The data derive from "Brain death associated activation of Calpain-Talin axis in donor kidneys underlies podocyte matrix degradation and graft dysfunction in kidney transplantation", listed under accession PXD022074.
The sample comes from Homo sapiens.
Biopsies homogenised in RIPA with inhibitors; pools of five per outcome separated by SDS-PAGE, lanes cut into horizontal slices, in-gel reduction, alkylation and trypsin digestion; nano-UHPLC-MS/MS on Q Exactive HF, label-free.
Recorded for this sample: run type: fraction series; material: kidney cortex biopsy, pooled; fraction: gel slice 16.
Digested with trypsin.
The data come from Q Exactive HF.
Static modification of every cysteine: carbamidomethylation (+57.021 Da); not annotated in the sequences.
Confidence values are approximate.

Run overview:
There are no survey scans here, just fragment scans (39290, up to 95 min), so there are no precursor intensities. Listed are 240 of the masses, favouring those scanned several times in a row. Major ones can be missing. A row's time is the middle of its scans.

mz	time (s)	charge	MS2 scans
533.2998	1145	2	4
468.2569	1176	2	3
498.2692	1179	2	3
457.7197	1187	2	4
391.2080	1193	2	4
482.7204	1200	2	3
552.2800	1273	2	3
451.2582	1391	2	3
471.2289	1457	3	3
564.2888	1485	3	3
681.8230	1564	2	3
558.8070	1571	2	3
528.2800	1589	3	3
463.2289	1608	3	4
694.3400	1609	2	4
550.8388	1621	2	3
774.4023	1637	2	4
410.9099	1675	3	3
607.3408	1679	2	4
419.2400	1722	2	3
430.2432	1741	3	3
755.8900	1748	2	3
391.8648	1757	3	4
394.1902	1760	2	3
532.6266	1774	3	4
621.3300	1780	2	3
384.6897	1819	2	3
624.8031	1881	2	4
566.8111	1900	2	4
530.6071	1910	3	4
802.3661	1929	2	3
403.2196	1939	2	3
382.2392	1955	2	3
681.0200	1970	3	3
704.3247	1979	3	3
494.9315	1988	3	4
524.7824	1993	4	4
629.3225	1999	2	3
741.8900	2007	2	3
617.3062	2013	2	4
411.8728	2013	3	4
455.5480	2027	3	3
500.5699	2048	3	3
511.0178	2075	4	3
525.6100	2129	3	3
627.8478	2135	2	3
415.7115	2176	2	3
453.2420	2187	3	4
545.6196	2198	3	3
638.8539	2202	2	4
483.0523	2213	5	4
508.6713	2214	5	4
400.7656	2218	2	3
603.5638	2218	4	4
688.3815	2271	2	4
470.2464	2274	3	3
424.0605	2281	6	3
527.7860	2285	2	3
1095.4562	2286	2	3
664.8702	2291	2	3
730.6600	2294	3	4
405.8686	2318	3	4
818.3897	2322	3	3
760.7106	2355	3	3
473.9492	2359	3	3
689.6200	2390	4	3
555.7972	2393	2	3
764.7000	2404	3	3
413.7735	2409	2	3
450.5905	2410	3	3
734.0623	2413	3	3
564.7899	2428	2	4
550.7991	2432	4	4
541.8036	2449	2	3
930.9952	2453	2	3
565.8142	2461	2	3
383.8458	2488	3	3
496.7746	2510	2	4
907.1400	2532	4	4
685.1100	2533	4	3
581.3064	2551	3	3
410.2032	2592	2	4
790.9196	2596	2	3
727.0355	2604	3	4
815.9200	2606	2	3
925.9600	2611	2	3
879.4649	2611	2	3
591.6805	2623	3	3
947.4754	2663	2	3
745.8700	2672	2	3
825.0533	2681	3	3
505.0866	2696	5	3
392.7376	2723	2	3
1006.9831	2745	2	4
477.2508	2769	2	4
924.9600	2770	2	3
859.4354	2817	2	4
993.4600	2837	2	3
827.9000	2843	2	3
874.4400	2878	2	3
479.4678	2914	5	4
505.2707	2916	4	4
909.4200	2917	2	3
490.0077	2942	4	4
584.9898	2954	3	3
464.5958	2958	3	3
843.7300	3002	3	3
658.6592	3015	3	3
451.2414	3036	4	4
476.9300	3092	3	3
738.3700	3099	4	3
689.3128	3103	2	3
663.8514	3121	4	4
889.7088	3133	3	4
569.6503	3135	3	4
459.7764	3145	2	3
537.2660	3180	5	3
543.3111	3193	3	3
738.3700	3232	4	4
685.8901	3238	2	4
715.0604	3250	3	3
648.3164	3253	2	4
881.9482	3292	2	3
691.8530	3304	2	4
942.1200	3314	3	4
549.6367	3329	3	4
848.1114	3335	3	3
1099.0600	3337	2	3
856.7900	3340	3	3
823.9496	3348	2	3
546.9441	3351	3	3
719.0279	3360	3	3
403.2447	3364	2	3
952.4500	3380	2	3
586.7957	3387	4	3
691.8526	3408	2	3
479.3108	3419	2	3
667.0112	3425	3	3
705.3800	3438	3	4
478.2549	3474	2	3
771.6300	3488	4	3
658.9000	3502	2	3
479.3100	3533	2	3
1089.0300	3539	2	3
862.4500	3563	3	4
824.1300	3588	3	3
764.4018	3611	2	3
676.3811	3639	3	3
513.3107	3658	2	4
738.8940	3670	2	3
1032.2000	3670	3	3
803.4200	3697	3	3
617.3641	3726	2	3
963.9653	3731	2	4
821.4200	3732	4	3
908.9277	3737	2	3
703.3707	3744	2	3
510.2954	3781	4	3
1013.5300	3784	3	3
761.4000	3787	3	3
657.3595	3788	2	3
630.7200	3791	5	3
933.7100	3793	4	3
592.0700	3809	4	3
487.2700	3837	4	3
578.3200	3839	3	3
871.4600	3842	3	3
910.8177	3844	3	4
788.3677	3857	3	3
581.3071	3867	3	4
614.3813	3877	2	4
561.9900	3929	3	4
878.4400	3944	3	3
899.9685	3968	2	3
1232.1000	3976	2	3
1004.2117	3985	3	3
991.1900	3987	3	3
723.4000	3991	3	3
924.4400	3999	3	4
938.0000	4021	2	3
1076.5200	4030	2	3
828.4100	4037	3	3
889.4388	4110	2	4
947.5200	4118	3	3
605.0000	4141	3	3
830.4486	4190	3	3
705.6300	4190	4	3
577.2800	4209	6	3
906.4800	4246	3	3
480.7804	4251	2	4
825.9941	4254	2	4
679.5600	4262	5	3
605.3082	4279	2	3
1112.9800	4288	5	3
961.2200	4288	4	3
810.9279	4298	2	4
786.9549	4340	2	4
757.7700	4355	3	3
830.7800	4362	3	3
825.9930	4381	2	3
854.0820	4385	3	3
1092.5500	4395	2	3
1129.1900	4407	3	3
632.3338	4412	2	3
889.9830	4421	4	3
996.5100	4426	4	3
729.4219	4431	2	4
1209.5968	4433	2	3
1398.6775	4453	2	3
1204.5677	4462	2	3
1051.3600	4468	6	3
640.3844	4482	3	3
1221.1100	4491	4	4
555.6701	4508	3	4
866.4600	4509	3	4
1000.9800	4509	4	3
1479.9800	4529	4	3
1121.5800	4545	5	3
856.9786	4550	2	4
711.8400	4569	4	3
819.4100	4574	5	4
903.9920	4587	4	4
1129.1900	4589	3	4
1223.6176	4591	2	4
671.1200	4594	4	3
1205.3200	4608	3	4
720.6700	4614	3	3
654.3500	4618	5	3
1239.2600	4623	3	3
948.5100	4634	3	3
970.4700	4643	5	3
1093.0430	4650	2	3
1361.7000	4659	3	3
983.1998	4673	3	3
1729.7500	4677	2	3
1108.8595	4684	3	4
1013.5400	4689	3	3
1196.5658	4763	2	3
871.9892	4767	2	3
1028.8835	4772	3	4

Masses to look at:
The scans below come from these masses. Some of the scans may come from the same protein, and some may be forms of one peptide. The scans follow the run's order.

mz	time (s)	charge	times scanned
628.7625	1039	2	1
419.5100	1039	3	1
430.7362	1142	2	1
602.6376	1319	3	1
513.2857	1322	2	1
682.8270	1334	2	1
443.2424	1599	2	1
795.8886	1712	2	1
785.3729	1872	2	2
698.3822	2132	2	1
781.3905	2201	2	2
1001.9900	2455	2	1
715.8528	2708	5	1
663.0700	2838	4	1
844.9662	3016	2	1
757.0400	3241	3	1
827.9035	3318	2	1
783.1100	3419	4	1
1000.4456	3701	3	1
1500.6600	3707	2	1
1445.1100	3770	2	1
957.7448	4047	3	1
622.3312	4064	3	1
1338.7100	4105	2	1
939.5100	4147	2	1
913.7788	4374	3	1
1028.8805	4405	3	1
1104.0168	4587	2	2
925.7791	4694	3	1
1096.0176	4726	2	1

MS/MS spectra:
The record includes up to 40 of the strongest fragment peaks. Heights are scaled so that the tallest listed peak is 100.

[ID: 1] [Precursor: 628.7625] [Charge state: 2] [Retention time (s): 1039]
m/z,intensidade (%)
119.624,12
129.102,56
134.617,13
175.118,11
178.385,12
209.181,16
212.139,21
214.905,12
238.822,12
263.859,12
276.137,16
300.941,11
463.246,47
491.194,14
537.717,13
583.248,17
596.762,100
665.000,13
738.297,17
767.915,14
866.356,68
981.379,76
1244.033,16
Matches:
1) M(+15.99)KDQCDKCR (prob. 0.99)
Protein: Clusterin (CLU, P10909)
Peak assignments: 175.12 (y_1), 212.14 (b_2-CH4SO), 276.14 (b_2), 463.25 (y_3), 491.19 (y_7++), 596.76 (precursor-CH4SO++), 738.30 (y_5), 866.36 (y_6), 981.38 (y_7)

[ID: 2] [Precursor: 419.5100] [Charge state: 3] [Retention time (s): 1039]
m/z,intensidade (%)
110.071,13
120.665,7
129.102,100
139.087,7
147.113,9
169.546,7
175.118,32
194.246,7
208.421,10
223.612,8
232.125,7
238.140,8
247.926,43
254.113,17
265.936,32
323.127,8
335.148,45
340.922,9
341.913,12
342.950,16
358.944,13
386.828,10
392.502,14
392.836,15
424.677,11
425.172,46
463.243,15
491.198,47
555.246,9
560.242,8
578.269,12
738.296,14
The same neutral mass as scan 1, at another charge and at about the same time. Shared peaks include that scan's y_1, y_3, y_5 and y_7++.
Matches:
1) M(+15.99)KDQCDKCR (prob. 0.99)
Protein: Clusterin (CLU, P10909)
Peak assignments: 175.12 (y_1), 223.61 (y_3-NH3++), 232.13 (y_3++), 335.15 (y_2), 424.68 (y_6-H2O++), 425.17 (y_6-NH3++), 463.24 (y_3), 491.20 (y_7++), 555.25 (y_8++), 578.27 (y_4), 738.30 (y_5)

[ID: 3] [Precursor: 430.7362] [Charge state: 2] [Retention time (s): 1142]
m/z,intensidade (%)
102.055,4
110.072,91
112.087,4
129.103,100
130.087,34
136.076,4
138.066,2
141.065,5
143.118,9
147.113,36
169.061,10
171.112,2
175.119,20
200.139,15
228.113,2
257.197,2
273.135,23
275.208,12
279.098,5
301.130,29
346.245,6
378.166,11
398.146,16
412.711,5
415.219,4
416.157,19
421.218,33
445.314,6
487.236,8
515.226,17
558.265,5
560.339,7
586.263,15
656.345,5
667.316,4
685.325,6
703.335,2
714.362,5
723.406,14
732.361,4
Matches:
1) HYDVAKK (prob. 0.99)
Protein: PDZ domain-containing protein GIPC2 (GIPC2, Q8TF65)
Peak assignments: 110.07 (imm. H), 129.10 (y_1-H2O), 130.09 (y_1-NH3), 136.08 (imm. Y), 143.12 (int VA-CO), 147.11 (y_1), 171.11 (int VA), 200.14 (int AK), 257.20 (y_2-H2O), 273.14 (a_2), 275.21 (y_2), 279.10 (int YD), 301.13 (b_2), 346.25 (y_3), 378.17 (int YDV), 398.15 (b_3-H2O), 416.16 (b_3), 445.31 (y_4), 515.23 (b_4), 558.27 (a_5), 560.34 (y_5), 586.26 (b_5), 714.36 (b_6), 723.41 (y_6)

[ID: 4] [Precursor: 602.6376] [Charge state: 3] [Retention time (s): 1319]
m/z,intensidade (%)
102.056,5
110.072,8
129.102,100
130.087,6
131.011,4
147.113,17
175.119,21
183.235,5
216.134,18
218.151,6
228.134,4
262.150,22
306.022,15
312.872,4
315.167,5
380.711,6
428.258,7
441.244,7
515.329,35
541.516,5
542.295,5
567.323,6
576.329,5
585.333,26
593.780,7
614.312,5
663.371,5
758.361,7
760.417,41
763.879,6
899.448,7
Matches:
1) SKGPATVEEM(+15.99)PSETKAK (prob. 0.99)
Protein: PDZ domain-containing protein GIPC2 (GIPC2, Q8TF65)
Peak assignments: 102.06 (imm. E), 129.10 (y_1-H2O), 130.09 (y_1-NH3), 147.11 (y_1), 216.13 (b_2), 218.15 (y_2), 380.71 (y_7++), 441.24 (b_5), 542.30 (b_6), 576.33 (y_5), 614.31 (int PSETKA), 663.37 (y_6), 758.36 (y_14-H2O++), 760.42 (y_7), 899.45 (b_9)

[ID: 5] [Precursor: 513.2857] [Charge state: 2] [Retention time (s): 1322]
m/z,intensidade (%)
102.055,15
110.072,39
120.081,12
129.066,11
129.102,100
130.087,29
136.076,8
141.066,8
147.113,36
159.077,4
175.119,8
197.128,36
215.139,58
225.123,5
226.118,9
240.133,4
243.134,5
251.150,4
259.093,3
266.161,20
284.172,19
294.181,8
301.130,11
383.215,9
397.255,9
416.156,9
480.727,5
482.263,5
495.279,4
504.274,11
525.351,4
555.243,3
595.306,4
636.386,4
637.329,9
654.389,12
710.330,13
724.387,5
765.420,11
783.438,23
Matches:
1) EIEEKLHK (prob. 0.99)
Protein: ADP-ribose pyrophosphatase, mitochondrial (NUDT9, Q9BW91)
Peak assignments: 102.06 (a_1), 110.07 (imm. H), 129.10 (y_1-H2O), 130.09 (y_1-NH3), 147.11 (y_1), 215.14 (a_2), 225.12 (b_2-H2O), 243.13 (b_2), 251.15 (int LH), 259.09 (int EE), 266.16 (y_2-H2O), 284.17 (y_2), 383.22 (y_6-H2O++), 397.26 (y_3), 525.35 (y_4), 636.39 (y_5-H2O), 654.39 (y_5), 724.39 (b_6-H2O), 765.42 (y_6-H2O), 783.44 (y_6)

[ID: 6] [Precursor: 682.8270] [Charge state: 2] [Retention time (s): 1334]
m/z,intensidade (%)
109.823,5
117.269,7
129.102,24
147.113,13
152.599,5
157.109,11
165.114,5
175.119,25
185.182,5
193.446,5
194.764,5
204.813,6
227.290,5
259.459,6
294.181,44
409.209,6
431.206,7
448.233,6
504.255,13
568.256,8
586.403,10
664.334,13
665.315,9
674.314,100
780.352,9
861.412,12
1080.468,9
Matches:
1) RQYHFESNQR (prob. 0.99)
Protein: Peroxisomal biogenesis factor 3 (PEX3, P56589)
Peak assignments: 157.11 (y_1-H2O), 175.12 (y_1), 431.21 (b_6++), 448.23 (b_3), 504.26 (y_4), 674.31 (precursor-NH3++), 861.41 (b_6)

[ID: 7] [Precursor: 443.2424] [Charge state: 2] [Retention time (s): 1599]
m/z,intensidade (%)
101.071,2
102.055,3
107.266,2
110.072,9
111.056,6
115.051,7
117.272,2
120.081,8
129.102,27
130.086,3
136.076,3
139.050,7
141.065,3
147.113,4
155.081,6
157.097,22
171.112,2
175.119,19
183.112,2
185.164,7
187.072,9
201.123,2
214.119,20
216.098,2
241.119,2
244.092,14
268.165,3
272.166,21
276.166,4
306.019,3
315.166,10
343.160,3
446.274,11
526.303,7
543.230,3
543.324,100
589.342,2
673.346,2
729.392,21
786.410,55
Matches:
1) VGGEPGITR (prob. 0.99)
Protein: Mitochondrial ribosome-associated GTPase 1 (MTG1, Q9BT17)
Peak assignments: 102.06 (imm. E), 115.05 (int GG), 129.10 (a_2), 155.08 (int PG), 157.10 (b_2), 171.11 (int GI), 175.12 (y_1), 187.07 (int GE), 214.12 (b_3), 244.09 (int GGE), 268.17 (int PGI), 272.17 (y_5++), 276.17 (y_2), 315.17 (a_4), 343.16 (b_4), 446.27 (y_4), 526.30 (y_5-NH3), 543.32 (y_5), 729.39 (y_7), 786.41 (y_8)

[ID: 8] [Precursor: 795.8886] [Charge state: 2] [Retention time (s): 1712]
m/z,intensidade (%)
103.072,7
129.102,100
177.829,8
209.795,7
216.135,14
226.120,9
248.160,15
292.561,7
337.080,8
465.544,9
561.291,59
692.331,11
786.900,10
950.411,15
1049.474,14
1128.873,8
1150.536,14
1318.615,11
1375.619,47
Matches:
1) SKGPATVEEMPSETK (prob. 0.99)
Protein: PDZ domain-containing protein GIPC2 (GIPC2, Q8TF65)
Peak assignments: 129.10 (y_1-H2O), 216.14 (b_2), 226.12 (int GPA), 248.16 (y_2), 561.29 (y_5), 692.33 (y_6), 950.41 (y_8), 1049.47 (y_9), 1150.54 (y_10), 1318.62 (y_12), 1375.62 (y_13)

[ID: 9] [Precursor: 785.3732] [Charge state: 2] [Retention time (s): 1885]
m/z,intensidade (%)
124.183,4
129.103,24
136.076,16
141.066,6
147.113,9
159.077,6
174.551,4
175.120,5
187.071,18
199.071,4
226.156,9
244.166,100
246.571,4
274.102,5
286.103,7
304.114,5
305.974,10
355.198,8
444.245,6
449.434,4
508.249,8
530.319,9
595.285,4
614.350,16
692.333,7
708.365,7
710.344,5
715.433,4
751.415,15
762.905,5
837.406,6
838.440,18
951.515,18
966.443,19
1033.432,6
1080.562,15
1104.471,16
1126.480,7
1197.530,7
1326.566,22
Matches:
1) GESSEELSHGLAEPK (prob. 0.99)
Protein: Clarin-3 (CLRN3, Q8NCR9)
Peak assignments: 129.10 (y_1-H2O), 147.11 (y_1), 159.08 (a_2), 187.07 (b_2), 226.16 (y_2-H2O), 244.17 (y_2), 274.10 (b_3), 355.20 (y_3-H2O), 444.25 (y_4), 614.35 (y_6), 692.33 (y_13++), 751.42 (y_7), 838.44 (y_8), 951.52 (y_9), 1080.56 (y_10), 1126.48 (b_11), 1197.53 (b_12), 1326.57 (b_13)
Probably mixed in: ESSYACYYDEKR, 2+, precursor 785.83. Ions: 175.12 (y_1), 304.11 (b_3), 710.34 (y_5), 1033.43 (y_7), 1104.47 (y_8)

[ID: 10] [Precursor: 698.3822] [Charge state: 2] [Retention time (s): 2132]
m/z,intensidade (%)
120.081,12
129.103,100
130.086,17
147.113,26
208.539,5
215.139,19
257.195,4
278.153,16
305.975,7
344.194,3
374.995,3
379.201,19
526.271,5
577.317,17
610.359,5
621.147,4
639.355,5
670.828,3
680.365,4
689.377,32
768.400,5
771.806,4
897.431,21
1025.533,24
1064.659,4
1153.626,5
Matches:
1) ELKKEELFTMK (prob. 0.99)
Protein: PDZ domain-containing protein GIPC2 (GIPC2, Q8TF65)
Peak assignments: 120.08 (imm. F), 129.10 (y_1-H2O), 130.09 (y_1-NH3), 147.11 (y_1), 215.14 (a_2), 257.20 (int KK), 278.15 (y_2), 379.20 (y_3), 526.27 (y_4), 577.32 (y_9++), 610.36 (b_5-H2O), 639.36 (y_5), 689.38 (precursor-H2O++), 768.40 (y_6), 897.43 (y_7), 1025.53 (y_8), 1153.63 (y_9)

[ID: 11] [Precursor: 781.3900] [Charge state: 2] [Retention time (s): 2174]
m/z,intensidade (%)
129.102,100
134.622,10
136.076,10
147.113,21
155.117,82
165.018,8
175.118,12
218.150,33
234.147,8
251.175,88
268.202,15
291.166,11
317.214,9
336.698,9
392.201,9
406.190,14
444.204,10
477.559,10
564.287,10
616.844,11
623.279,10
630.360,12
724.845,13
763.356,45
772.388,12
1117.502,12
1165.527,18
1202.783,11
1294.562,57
Matches:
1) (+26.02)-LKEGDTMMGQQVAK (prob. 0.80)
Protein: Prostaglandin reductase 1 (PTGR1, Q14914), if the peptide is right
Peak assignments: 129.10 (y_1-H2O), 147.11 (y_1), 218.15 (y_2), 251.18 (b_2-NH3), 268.20 (b_2), 317.21 (y_3), 623.28 (b_11++), 630.36 (y_6), 772.39 (precursor-H2O++), 1117.50 (b_10), 1165.53 (y_11), 1294.56 (y_12)

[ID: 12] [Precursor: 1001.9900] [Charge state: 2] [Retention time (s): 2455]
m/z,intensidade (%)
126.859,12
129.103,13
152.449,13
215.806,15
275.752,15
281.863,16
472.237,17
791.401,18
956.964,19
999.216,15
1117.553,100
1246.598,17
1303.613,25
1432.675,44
Matches:
1) ETAGLVEGEPTGAGGGSLSASR (prob. 0.90)
Protein: PDZ domain-containing protein GIPC2 (GIPC2, Q8TF65)
Peak assignments: 472.24 (b_5), 791.40 (y_9), 1117.55 (y_13), 1246.60 (y_14), 1303.61 (y_15), 1432.68 (y_16)

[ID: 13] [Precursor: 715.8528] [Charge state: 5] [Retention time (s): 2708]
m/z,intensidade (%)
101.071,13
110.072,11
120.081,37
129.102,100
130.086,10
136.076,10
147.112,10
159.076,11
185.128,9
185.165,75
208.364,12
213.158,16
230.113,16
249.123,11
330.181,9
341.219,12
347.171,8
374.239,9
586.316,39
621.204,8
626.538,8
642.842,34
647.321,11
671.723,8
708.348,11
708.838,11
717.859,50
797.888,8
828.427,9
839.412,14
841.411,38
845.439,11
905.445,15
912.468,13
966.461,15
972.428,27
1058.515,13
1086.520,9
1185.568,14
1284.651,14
Matches: no reliable match

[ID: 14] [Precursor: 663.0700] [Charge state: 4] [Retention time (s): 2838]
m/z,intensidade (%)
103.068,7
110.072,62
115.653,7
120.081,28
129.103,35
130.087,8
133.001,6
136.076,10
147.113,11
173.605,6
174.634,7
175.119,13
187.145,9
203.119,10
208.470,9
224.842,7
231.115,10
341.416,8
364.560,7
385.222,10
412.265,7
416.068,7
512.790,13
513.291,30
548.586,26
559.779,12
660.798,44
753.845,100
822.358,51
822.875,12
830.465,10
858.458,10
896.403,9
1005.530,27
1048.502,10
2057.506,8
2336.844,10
Matches:
1) RLDLTTSAFHWSDRAEAQGEAMR with an M+1 precursor (prob. 0.90)
Protein: Protein FAM98C (FAM98C, Q17RN3)
Peak assignments: 110.07 (imm. H), 120.08 (imm. F), 175.12 (y_1), 385.22 (b_3), 548.59 (y_14+++), 559.78 (y_10++), 660.80 (y_12++), 753.85 (y_13++), 822.36 (y_14++), 858.46 (b_8), 1005.53 (b_9)

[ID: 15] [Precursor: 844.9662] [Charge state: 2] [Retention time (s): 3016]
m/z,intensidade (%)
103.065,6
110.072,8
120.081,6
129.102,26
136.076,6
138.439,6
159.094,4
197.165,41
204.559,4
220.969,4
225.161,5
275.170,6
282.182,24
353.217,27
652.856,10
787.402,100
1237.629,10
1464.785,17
Matches:
1) (+26.02)-VVGAVGSDEKVAYLQK (prob. 0.35)
Protein: Prostaglandin reductase 1 (PTGR1, Q14914), if the peptide is right
Peak assignments: 129.10 (y_1-H2O), 136.08 (imm. Y), 197.17 (a_2), 225.16 (b_2), 275.17 (y_2), 282.18 (b_3), 353.22 (b_4), 1237.63 (y_11), 1464.79 (y_14)

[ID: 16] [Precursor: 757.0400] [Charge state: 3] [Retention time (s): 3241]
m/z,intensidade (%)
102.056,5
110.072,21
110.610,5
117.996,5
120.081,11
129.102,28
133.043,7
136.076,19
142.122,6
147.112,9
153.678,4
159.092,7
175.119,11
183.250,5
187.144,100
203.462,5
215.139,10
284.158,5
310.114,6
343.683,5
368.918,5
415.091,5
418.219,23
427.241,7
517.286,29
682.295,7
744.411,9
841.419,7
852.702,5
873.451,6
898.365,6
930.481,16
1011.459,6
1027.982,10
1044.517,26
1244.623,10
Matches:
1) TICVGDHIESINGENIVGWR (prob. 0.90)
Protein: PDZ domain-containing protein GIPC2 (GIPC2, Q8TF65)
Peak assignments: 102.06 (imm. E), 110.07 (imm. H), 133.04 (imm. C(cam)), 159.09 (imm. W), 175.12 (y_1), 187.14 (a_2), 215.14 (b_2), 310.11 (int GDH), 418.22 (y_3), 517.29 (y_4), 744.41 (y_6), 873.45 (y_7), 930.48 (y_8), 1027.98 (y_18++), 1044.52 (y_9), 1244.62 (y_11)

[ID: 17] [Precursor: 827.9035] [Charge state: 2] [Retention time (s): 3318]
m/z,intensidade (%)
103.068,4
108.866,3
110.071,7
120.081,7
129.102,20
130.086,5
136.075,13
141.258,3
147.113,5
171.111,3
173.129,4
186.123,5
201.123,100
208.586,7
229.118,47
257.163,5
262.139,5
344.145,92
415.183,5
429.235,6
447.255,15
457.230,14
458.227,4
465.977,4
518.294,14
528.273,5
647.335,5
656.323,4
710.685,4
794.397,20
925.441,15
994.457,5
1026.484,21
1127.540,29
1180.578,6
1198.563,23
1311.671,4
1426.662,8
Matches:
1) DIDLATTMFEAGKDK (prob. 0.99)
Protein: PDZ domain-containing protein GIPC2 (GIPC2, Q8TF65)
Peak assignments: 120.08 (imm. F), 129.10 (y_1-H2O), 130.09 (y_1-NH3), 147.11 (y_1), 186.12 (int GK), 201.12 (a_2), 229.12 (b_2), 257.16 (int AGK), 262.14 (y_2), 344.15 (b_3), 429.24 (a_4), 447.26 (y_4), 457.23 (b_4), 518.29 (y_5), 528.27 (b_5), 647.34 (y_6), 656.32 (y_12++), 794.40 (y_7), 925.44 (y_8), 1026.48 (y_9), 1127.54 (y_10), 1180.58 (y_11-H2O), 1198.56 (y_11), 1311.67 (y_12), 1426.66 (y_13)

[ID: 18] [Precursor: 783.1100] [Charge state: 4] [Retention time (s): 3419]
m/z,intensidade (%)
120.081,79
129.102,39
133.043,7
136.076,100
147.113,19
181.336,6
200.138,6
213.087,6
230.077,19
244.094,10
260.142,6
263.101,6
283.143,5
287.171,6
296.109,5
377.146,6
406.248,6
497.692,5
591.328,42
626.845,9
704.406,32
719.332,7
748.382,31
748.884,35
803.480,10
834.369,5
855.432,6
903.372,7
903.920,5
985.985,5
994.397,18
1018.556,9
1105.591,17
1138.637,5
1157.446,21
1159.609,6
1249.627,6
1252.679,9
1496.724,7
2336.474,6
Matches:
1) KASPDGYDCYFDNVGGEFSNTVIGQMKK with an M+2 precursor (prob. 0.85)
2) KASPDGYDCYFDN(+0.98)VGGEFSNTVIGQMKK with an M+1 precursor (prob. 0.10)
Protein: Prostaglandin reductase 1 (PTGR1, Q14914)
Peak assignments under the best match: 120.08 (imm. F), 129.10 (y_1-H2O), 133.04 (imm. C(cam)), 136.08 (imm. Y), 147.11 (y_1), 200.14 (b_2), 213.09 (int PD), 230.08 (int DN), 244.09 (int GGE), 260.14 (int MK), 263.10 (int FD), 287.17 (b_3), 377.15 (int FDN), 406.25 (y_3), 497.69 (b_9++), 591.33 (y_5), 626.85 (y_11++), 704.41 (y_6), 719.33 (b_7), 748.38 (y_14++), 748.88 (y_14++ M+1), 803.48 (y_7), 834.37 (b_8), 985.99 (y_18++), 994.40 (b_9), 1018.56 (y_9), 1105.59 (y_10), 1157.45 (b_10), 1252.68 (y_11)

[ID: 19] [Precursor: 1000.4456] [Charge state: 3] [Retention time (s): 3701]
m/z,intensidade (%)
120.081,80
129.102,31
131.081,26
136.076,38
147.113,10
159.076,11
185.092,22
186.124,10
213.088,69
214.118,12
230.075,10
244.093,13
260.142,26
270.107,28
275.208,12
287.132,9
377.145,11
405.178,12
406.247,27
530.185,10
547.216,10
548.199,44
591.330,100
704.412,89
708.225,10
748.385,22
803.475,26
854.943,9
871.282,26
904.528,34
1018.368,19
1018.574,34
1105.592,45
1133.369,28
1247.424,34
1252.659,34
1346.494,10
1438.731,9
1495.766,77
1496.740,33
Matches:
1) ASPDGYDCYFDNVGGEFSNTVIGQMKK (prob. 0.99)
Protein: Prostaglandin reductase 1 (PTGR1, Q14914)
Peak assignments: 120.08 (imm. F), 129.10 (y_1-H2O), 131.08 (a_2), 136.08 (imm. Y), 147.11 (y_1), 159.08 (b_2), 185.09 (int SP), 186.12 (int NV-CO), 213.09 (int PD), 214.12 (int NV), 230.08 (int DN), 244.09 (int GGE), 260.14 (int MK), 270.11 (int PDG), 275.21 (y_2), 377.15 (int FDN), 406.25 (y_3), 548.20 (int PDGYD), 591.33 (y_5), 704.41 (y_6), 708.23 (int PDGYDC), 748.39 (y_14++), 803.48 (y_7), 854.94 (y_16++), 904.53 (y_8), 1018.57 (y_9), 1105.59 (y_10), 1252.66 (y_11), 1438.73 (y_13), 1495.77 (y_14)

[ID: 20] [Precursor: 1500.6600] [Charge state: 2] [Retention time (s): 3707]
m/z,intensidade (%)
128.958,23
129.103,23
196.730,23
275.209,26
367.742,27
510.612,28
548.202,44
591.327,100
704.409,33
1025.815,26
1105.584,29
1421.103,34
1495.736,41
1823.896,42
Matches:
1) ASPDGYDCYFDNVGGEFSNTVIGQMKK with an M+1 precursor (prob. 0.80)
2) ASPDGYDCYFDN(+0.98)VGGEFSNTVIGQMKK (prob. 0.05)
Protein: Prostaglandin reductase 1 (PTGR1, Q14914)
Peak assignments under the best match: 129.10 (y_1-H2O), 275.21 (y_2), 591.33 (y_5), 704.41 (y_6), 1105.58 (y_10), 1421.10 (y_25++), 1495.74 (y_14), 1823.90 (y_17)

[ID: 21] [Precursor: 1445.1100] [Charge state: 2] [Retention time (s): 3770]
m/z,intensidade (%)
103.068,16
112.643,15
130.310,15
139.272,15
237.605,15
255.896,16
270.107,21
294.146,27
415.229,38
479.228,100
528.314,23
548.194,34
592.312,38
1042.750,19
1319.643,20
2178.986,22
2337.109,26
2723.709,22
Matches:
1) ASPDGYDCYFDNVGGEFSNTVIGQM(+15.99)K with an M+2 precursor (prob. 0.25)
2) ASPDGYDCYFDN(+0.98)VGGEFSNTVIGQM(+15.99)K with an M+1 precursor (prob. 0.20)
3) ASPDGYDCYFDNVGGEFSN(+0.98)TVIGQM(+15.99)K with an M+1 precursor (prob. 0.15)
Protein: Prostaglandin reductase 1 (PTGR1, Q14914), if the peptide is right
Peak assignments under the best match: 270.11 (int PDG), 294.15 (y_2), 415.23 (y_4-CH4SO), 479.23 (y_4), 528.31 (y_5-CH4SO), 592.31 (y_5)

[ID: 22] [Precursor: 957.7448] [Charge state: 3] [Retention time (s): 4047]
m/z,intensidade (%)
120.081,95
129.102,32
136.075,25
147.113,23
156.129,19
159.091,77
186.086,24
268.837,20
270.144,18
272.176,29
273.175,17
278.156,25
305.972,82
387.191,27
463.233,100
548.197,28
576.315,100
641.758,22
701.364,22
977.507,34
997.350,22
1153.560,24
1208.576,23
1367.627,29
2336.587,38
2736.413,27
Compared with scan 19, the neutral mass is about 128.10 Da lighter. Shared peaks include scan 19's y_1. Moved by the same mass: that scan's y_5 to 463.23 (y_4 here), y_6 to 576.32 (y_5 here), y_10 to 977.51 (y_9 here).
Matches:
1) ASPDGYDCYFDNVGGEFSNTVIGQMK (prob. 0.60)
Protein: Prostaglandin reductase 1 (PTGR1, Q14914), if the peptide is right
Peak assignments: 120.08 (imm. F), 129.10 (y_1-H2O), 136.08 (imm. Y), 147.11 (y_1), 186.09 (int GQ), 278.16 (y_2), 463.23 (y_4), 548.20 (int PDGYD), 576.32 (y_5), 977.51 (y_9)

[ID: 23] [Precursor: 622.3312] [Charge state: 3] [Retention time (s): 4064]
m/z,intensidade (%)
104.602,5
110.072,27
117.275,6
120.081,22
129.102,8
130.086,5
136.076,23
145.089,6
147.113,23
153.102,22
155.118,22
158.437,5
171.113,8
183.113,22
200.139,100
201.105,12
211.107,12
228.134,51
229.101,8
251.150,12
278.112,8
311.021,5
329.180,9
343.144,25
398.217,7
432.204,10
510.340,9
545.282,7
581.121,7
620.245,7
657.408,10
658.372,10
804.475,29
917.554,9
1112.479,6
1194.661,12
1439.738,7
Matches:
1) NLTPMNYNIFFHLLK (prob. 0.99)
Protein: Dimethyladenosine transferase 2, mitochondrial (TFB2M, Q9H5Q4)
Peak assignments: 110.07 (imm. H), 120.08 (imm. F), 129.10 (y_1-H2O), 130.09 (y_1-NH3), 136.08 (imm. Y), 147.11 (y_1), 200.14 (a_2), 201.11 (int PM-CO), 211.11 (b_2-NH3), 228.13 (b_2), 229.10 (int PM), 251.15 (int HL), 278.11 (int NY), 329.18 (b_3), 343.14 (int PMN), 398.22 (int FHL), 432.20 (int FFH), 510.34 (y_4), 545.28 (int IFFH), 620.25 (int PMNYN), 657.41 (y_5), 804.48 (y_6), 917.55 (y_7), 1194.66 (y_9), 1439.74 (y_11)

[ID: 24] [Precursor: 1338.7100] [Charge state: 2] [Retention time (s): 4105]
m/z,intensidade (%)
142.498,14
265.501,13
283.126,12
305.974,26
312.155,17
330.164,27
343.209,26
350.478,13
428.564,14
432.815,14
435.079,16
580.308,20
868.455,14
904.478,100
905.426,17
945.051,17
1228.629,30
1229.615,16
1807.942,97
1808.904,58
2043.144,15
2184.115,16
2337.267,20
Matches:
1) ISELQPSLPPGSLQPLLSCSLDAPR with an M+1 precursor (prob. 0.60)
Protein: Protein FAM98C (FAM98C, Q17RN3), if the peptide is right
Peak assignments: 312.16 (b_3-H2O), 330.16 (b_3), 343.21 (y_3), 580.31 (int PPGSLQ), 904.48 (y_17++), 905.43 (y_8), 1228.63 (y_11), 1229.62 (y_23-NH3++), 1807.94 (y_17)

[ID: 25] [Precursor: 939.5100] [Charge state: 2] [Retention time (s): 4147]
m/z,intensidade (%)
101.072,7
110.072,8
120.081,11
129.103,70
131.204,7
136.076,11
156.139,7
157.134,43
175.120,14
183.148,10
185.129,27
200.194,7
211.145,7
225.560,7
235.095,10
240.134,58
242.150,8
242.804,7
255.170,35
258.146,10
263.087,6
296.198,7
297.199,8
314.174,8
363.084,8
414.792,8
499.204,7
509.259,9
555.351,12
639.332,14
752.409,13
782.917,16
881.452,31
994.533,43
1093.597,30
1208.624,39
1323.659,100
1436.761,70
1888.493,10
Matches:
1) AIEKIDDVLELYMGIR (prob. 0.99)
Protein: PDZ domain-containing protein GIPC2 (GIPC2, Q8TF65)
Peak assignments: 136.08 (imm. Y), 157.13 (a_2), 175.12 (y_1), 185.13 (b_2), 240.13 (int EK-H2O), 258.15 (int EK), 314.17 (b_3), 555.35 (b_5), 639.33 (y_5), 752.41 (y_6), 782.92 (y_13++), 881.45 (y_7), 994.53 (y_8), 1093.60 (y_9), 1208.62 (y_10), 1323.66 (y_11), 1436.76 (y_12)

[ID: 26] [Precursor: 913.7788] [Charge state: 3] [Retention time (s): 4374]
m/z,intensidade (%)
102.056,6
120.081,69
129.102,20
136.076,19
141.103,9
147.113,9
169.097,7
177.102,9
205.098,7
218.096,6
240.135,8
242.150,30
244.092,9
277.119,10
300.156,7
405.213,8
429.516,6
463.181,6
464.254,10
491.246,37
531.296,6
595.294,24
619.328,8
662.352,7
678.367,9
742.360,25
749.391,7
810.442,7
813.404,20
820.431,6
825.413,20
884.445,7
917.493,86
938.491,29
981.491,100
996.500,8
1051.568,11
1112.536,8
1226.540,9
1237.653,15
Matches:
1) IQYKEYIIEGFENMPAAFMGM(+15.99)LK (prob. 0.95)
Protein: Prostaglandin reductase 1 (PTGR1, Q14914)
Peak assignments: 102.06 (imm. E), 120.08 (imm. F), 129.10 (y_1-H2O), 136.08 (imm. Y), 141.10 (int PA-CO), 147.11 (y_1), 169.10 (int PA), 177.10 (int GF-CO), 205.10 (int GF), 240.14 (int PAA), 242.15 (b_2), 244.09 (int EN), 277.12 (int FE), 300.16 (int IEG), 405.21 (b_3), 463.18 (int EGFE), 464.25 (y_4), 491.25 (y_9++), 531.30 (y_5-CH4SO), 595.29 (y_5), 619.33 (b_10++), 662.35 (b_5), 678.37 (y_6-CH4SO), 742.36 (y_6), 813.40 (y_7), 825.41 (b_6), 884.45 (y_8), 917.49 (y_9-CH4SO), 938.49 (b_7), 981.49 (y_9), 1112.54 (y_10), 1237.65 (b_10)

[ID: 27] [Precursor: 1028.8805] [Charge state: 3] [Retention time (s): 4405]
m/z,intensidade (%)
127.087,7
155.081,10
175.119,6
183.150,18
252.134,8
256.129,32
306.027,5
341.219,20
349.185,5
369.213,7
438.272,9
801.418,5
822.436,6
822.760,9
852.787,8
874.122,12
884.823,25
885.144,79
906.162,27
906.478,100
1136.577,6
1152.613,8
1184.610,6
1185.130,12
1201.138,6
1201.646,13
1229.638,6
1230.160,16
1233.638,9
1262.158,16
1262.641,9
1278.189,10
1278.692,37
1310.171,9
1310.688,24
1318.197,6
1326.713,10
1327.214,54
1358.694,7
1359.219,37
Matches:
1) TGPLPPGPPPEIVIYQELRM(+15.99)EAFVVYR (prob. 0.60)
Protein: Prostaglandin reductase 1 (PTGR1, Q14914), if the peptide is right
Peak assignments: 175.12 (y_1), 256.13 (b_3), 341.22 (a_4), 369.21 (b_4), 1184.61 (y_19++), 1201.65 (b_22++), 1278.19 (y_22-CH4SO++), 1310.17 (y_22++), 1326.71 (y_23-CH4SO++), 1358.69 (y_23++)

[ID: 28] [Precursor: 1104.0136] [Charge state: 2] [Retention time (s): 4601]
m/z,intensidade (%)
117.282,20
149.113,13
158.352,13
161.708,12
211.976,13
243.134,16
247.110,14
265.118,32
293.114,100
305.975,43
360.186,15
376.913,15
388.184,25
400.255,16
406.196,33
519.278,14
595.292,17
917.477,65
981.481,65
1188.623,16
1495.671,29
Matches:
1) EYIIEGFENMPAAFMGM(+15.99)LK (prob. 0.45)
2) EYIIEGFENMPAAFM(+15.99)GMLK (prob. 0.45)
Protein: Prostaglandin reductase 1 (PTGR1, Q14914)
Peak assignments under the best match: 243.13 (int IE), 265.12 (a_2), 293.11 (b_2), 388.18 (b_3-H2O), 400.26 (y_4-CH4SO), 406.20 (b_3), 519.28 (b_4), 595.29 (y_5), 981.48 (y_9)

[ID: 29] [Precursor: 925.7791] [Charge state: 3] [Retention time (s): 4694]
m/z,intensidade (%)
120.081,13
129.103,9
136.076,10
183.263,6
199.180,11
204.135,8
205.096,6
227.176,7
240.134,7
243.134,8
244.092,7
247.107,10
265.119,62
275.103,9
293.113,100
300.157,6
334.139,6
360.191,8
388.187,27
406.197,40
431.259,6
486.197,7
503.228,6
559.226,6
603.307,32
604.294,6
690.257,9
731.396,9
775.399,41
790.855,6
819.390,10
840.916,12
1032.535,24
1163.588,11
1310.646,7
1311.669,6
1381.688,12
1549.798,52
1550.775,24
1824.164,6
Matches:
1) EYIIEGFENMPAAFMGMLKGDNLGK (prob. 0.99)
Protein: Prostaglandin reductase 1 (PTGR1, Q14914)
Peak assignments: 120.08 (imm. F), 129.10 (y_1-H2O), 136.08 (imm. Y), 199.18 (int II-CO), 204.14 (y_2), 205.10 (int GF), 227.18 (int II), 240.13 (int PAA), 243.13 (int IE), 244.09 (int EN), 265.12 (a_2), 275.10 (b_2-H2O), 293.11 (b_2), 334.14 (int EGF), 388.19 (b_3-H2O), 406.20 (b_3), 431.26 (y_4), 603.31 (y_6), 731.40 (y_7), 775.40 (y_15++), 840.92 (y_16++), 1032.54 (y_10), 1163.59 (y_11), 1310.65 (y_12), 1381.69 (y_13), 1549.80 (y_15)

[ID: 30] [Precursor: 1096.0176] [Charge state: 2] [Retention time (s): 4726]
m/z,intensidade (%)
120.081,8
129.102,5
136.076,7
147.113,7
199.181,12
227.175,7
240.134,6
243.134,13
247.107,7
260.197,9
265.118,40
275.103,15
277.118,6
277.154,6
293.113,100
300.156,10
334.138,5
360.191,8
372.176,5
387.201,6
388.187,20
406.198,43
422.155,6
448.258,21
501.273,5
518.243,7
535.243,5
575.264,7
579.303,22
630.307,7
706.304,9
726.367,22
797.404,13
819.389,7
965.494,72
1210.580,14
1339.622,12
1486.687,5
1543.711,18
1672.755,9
Relative to scan 29, this peptide measures about 584.29 Da lighter. Shared peaks include that scan's b_2 and b_3. Moved by the same mass: scan 29's y_11 to 579.30 (y_5 here), y_12 to 726.37 (y_6 here), y_13 to 797.40 (y_7 here), y_15 to 965.49 (y_9 here).
Matches:
1) EYIIEGFENMPAAFMGMLK (prob. 0.99)
Protein: Prostaglandin reductase 1 (PTGR1, Q14914)
Peak assignments: 120.08 (imm. F), 129.10 (y_1-H2O), 136.08 (imm. Y), 147.11 (y_1), 199.18 (int II-CO), 227.18 (int II), 240.13 (int PAA), 243.13 (int IE), 260.20 (y_2), 265.12 (a_2), 275.10 (b_2-H2O), 277.12 (int FE), 277.15 (int YI), 293.11 (b_2), 300.16 (int IEG), 334.14 (int EGF), 387.20 (int PAAF), 388.19 (b_3-H2O), 406.20 (b_3), 448.26 (y_4), 501.27 (b_4-H2O), 518.24 (int PAAFM), 575.26 (int PAAFMG), 579.30 (y_5), 630.31 (b_5-H2O), 726.37 (y_6), 797.40 (y_7), 965.49 (y_9), 1210.58 (y_11), 1339.62 (y_12), 1486.69 (y_13), 1543.71 (y_14), 1672.76 (y_15)

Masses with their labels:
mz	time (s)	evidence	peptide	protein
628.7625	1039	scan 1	M(+15.99)KDQCDKCR	CLU
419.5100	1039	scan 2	M(+15.99)KDQCDKCR	CLU
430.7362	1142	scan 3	HYDVAKK	GIPC2
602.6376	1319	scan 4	SKGPATVEEM(+15.99)PSETKAK	GIPC2
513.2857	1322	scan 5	EIEEKLHK	NUDT9
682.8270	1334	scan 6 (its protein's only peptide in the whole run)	RQYHFESNQR	PEX3 (rests on one peptide)
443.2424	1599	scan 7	VGGEPGITR	MTG1
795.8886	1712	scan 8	SKGPATVEEMPSETK	GIPC2
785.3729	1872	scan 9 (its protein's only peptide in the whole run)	GESSEELSHGLAEPK	CLRN3 (rests on one peptide)
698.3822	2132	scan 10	ELKKEELFTMK	GIPC2
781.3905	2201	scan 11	(+26.02)-LKEGDTMMGQQVAK (uncertain)	PTGR1, if the peptide is right
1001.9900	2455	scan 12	ETAGLVEGEPTGAGGGSLSASR	GIPC2
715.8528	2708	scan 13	unassigned	-
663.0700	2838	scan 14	RLDLTTSAFHWSDRAEAQGEAMR with an M+1 precursor	FAM98C
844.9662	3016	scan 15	(+26.02)-VVGAVGSDEKVAYLQK (only a guess)	PTGR1, if the peptide is right
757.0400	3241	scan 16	TICVGDHIESINGENIVGWR	GIPC2
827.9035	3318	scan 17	DIDLATTMFEAGKDK	GIPC2
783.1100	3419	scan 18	KASPDGYDCYFDNVGGEFSNTVIGQMKK with an M+2 precursor	PTGR1
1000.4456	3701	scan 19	ASPDGYDCYFDNVGGEFSNTVIGQMKK	PTGR1
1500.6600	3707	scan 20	ASPDGYDCYFDNVGGEFSNTVIGQMKK with an M+1 precursor (uncertain)	PTGR1
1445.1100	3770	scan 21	ASPDGYDCYFDNVGGEFSNTVIGQM(+15.99)K with an M+2 precursor (only a guess)	PTGR1, if the peptide is right
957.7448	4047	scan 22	ASPDGYDCYFDNVGGEFSNTVIGQMK (uncertain)	PTGR1, if the peptide is right
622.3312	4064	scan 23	NLTPMNYNIFFHLLK	TFB2M
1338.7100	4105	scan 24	ISELQPSLPPGSLQPLLSCSLDAPR with an M+1 precursor (uncertain)	FAM98C, if the peptide is right
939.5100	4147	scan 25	AIEKIDDVLELYMGIR	GIPC2
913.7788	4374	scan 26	IQYKEYIIEGFENMPAAFMGM(+15.99)LK	PTGR1
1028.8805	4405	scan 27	TGPLPPGPPPEIVIYQELRM(+15.99)EAFVVYR (uncertain)	PTGR1, if the peptide is right
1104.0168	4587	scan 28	EYIIEGFENMPAAFMGM(+15.99)LK (site uncertain)	PTGR1
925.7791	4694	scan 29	EYIIEGFENMPAAFMGMLKGDNLGK	PTGR1
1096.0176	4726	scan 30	EYIIEGFENMPAAFMGMLK	PTGR1

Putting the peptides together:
- Scans 3, 4, 8, 10, 12, 16, 17 and 25: 8 peptides of PDZ domain-containing protein GIPC2 (GIPC2, Q8TF65). These scans cover residues 15-36, 155-181, 184-194 and 229-276 of its 315 residues.
- Scans 18, 19, 20, 26, 28, 29 and 30: 5 peptides of Prostaglandin reductase 1 (PTGR1, Q14914). These scans cover residues 205-232 and 296-324 of its 329 residues. Scans 11, 15, 21, 22 and 27 may belong here too.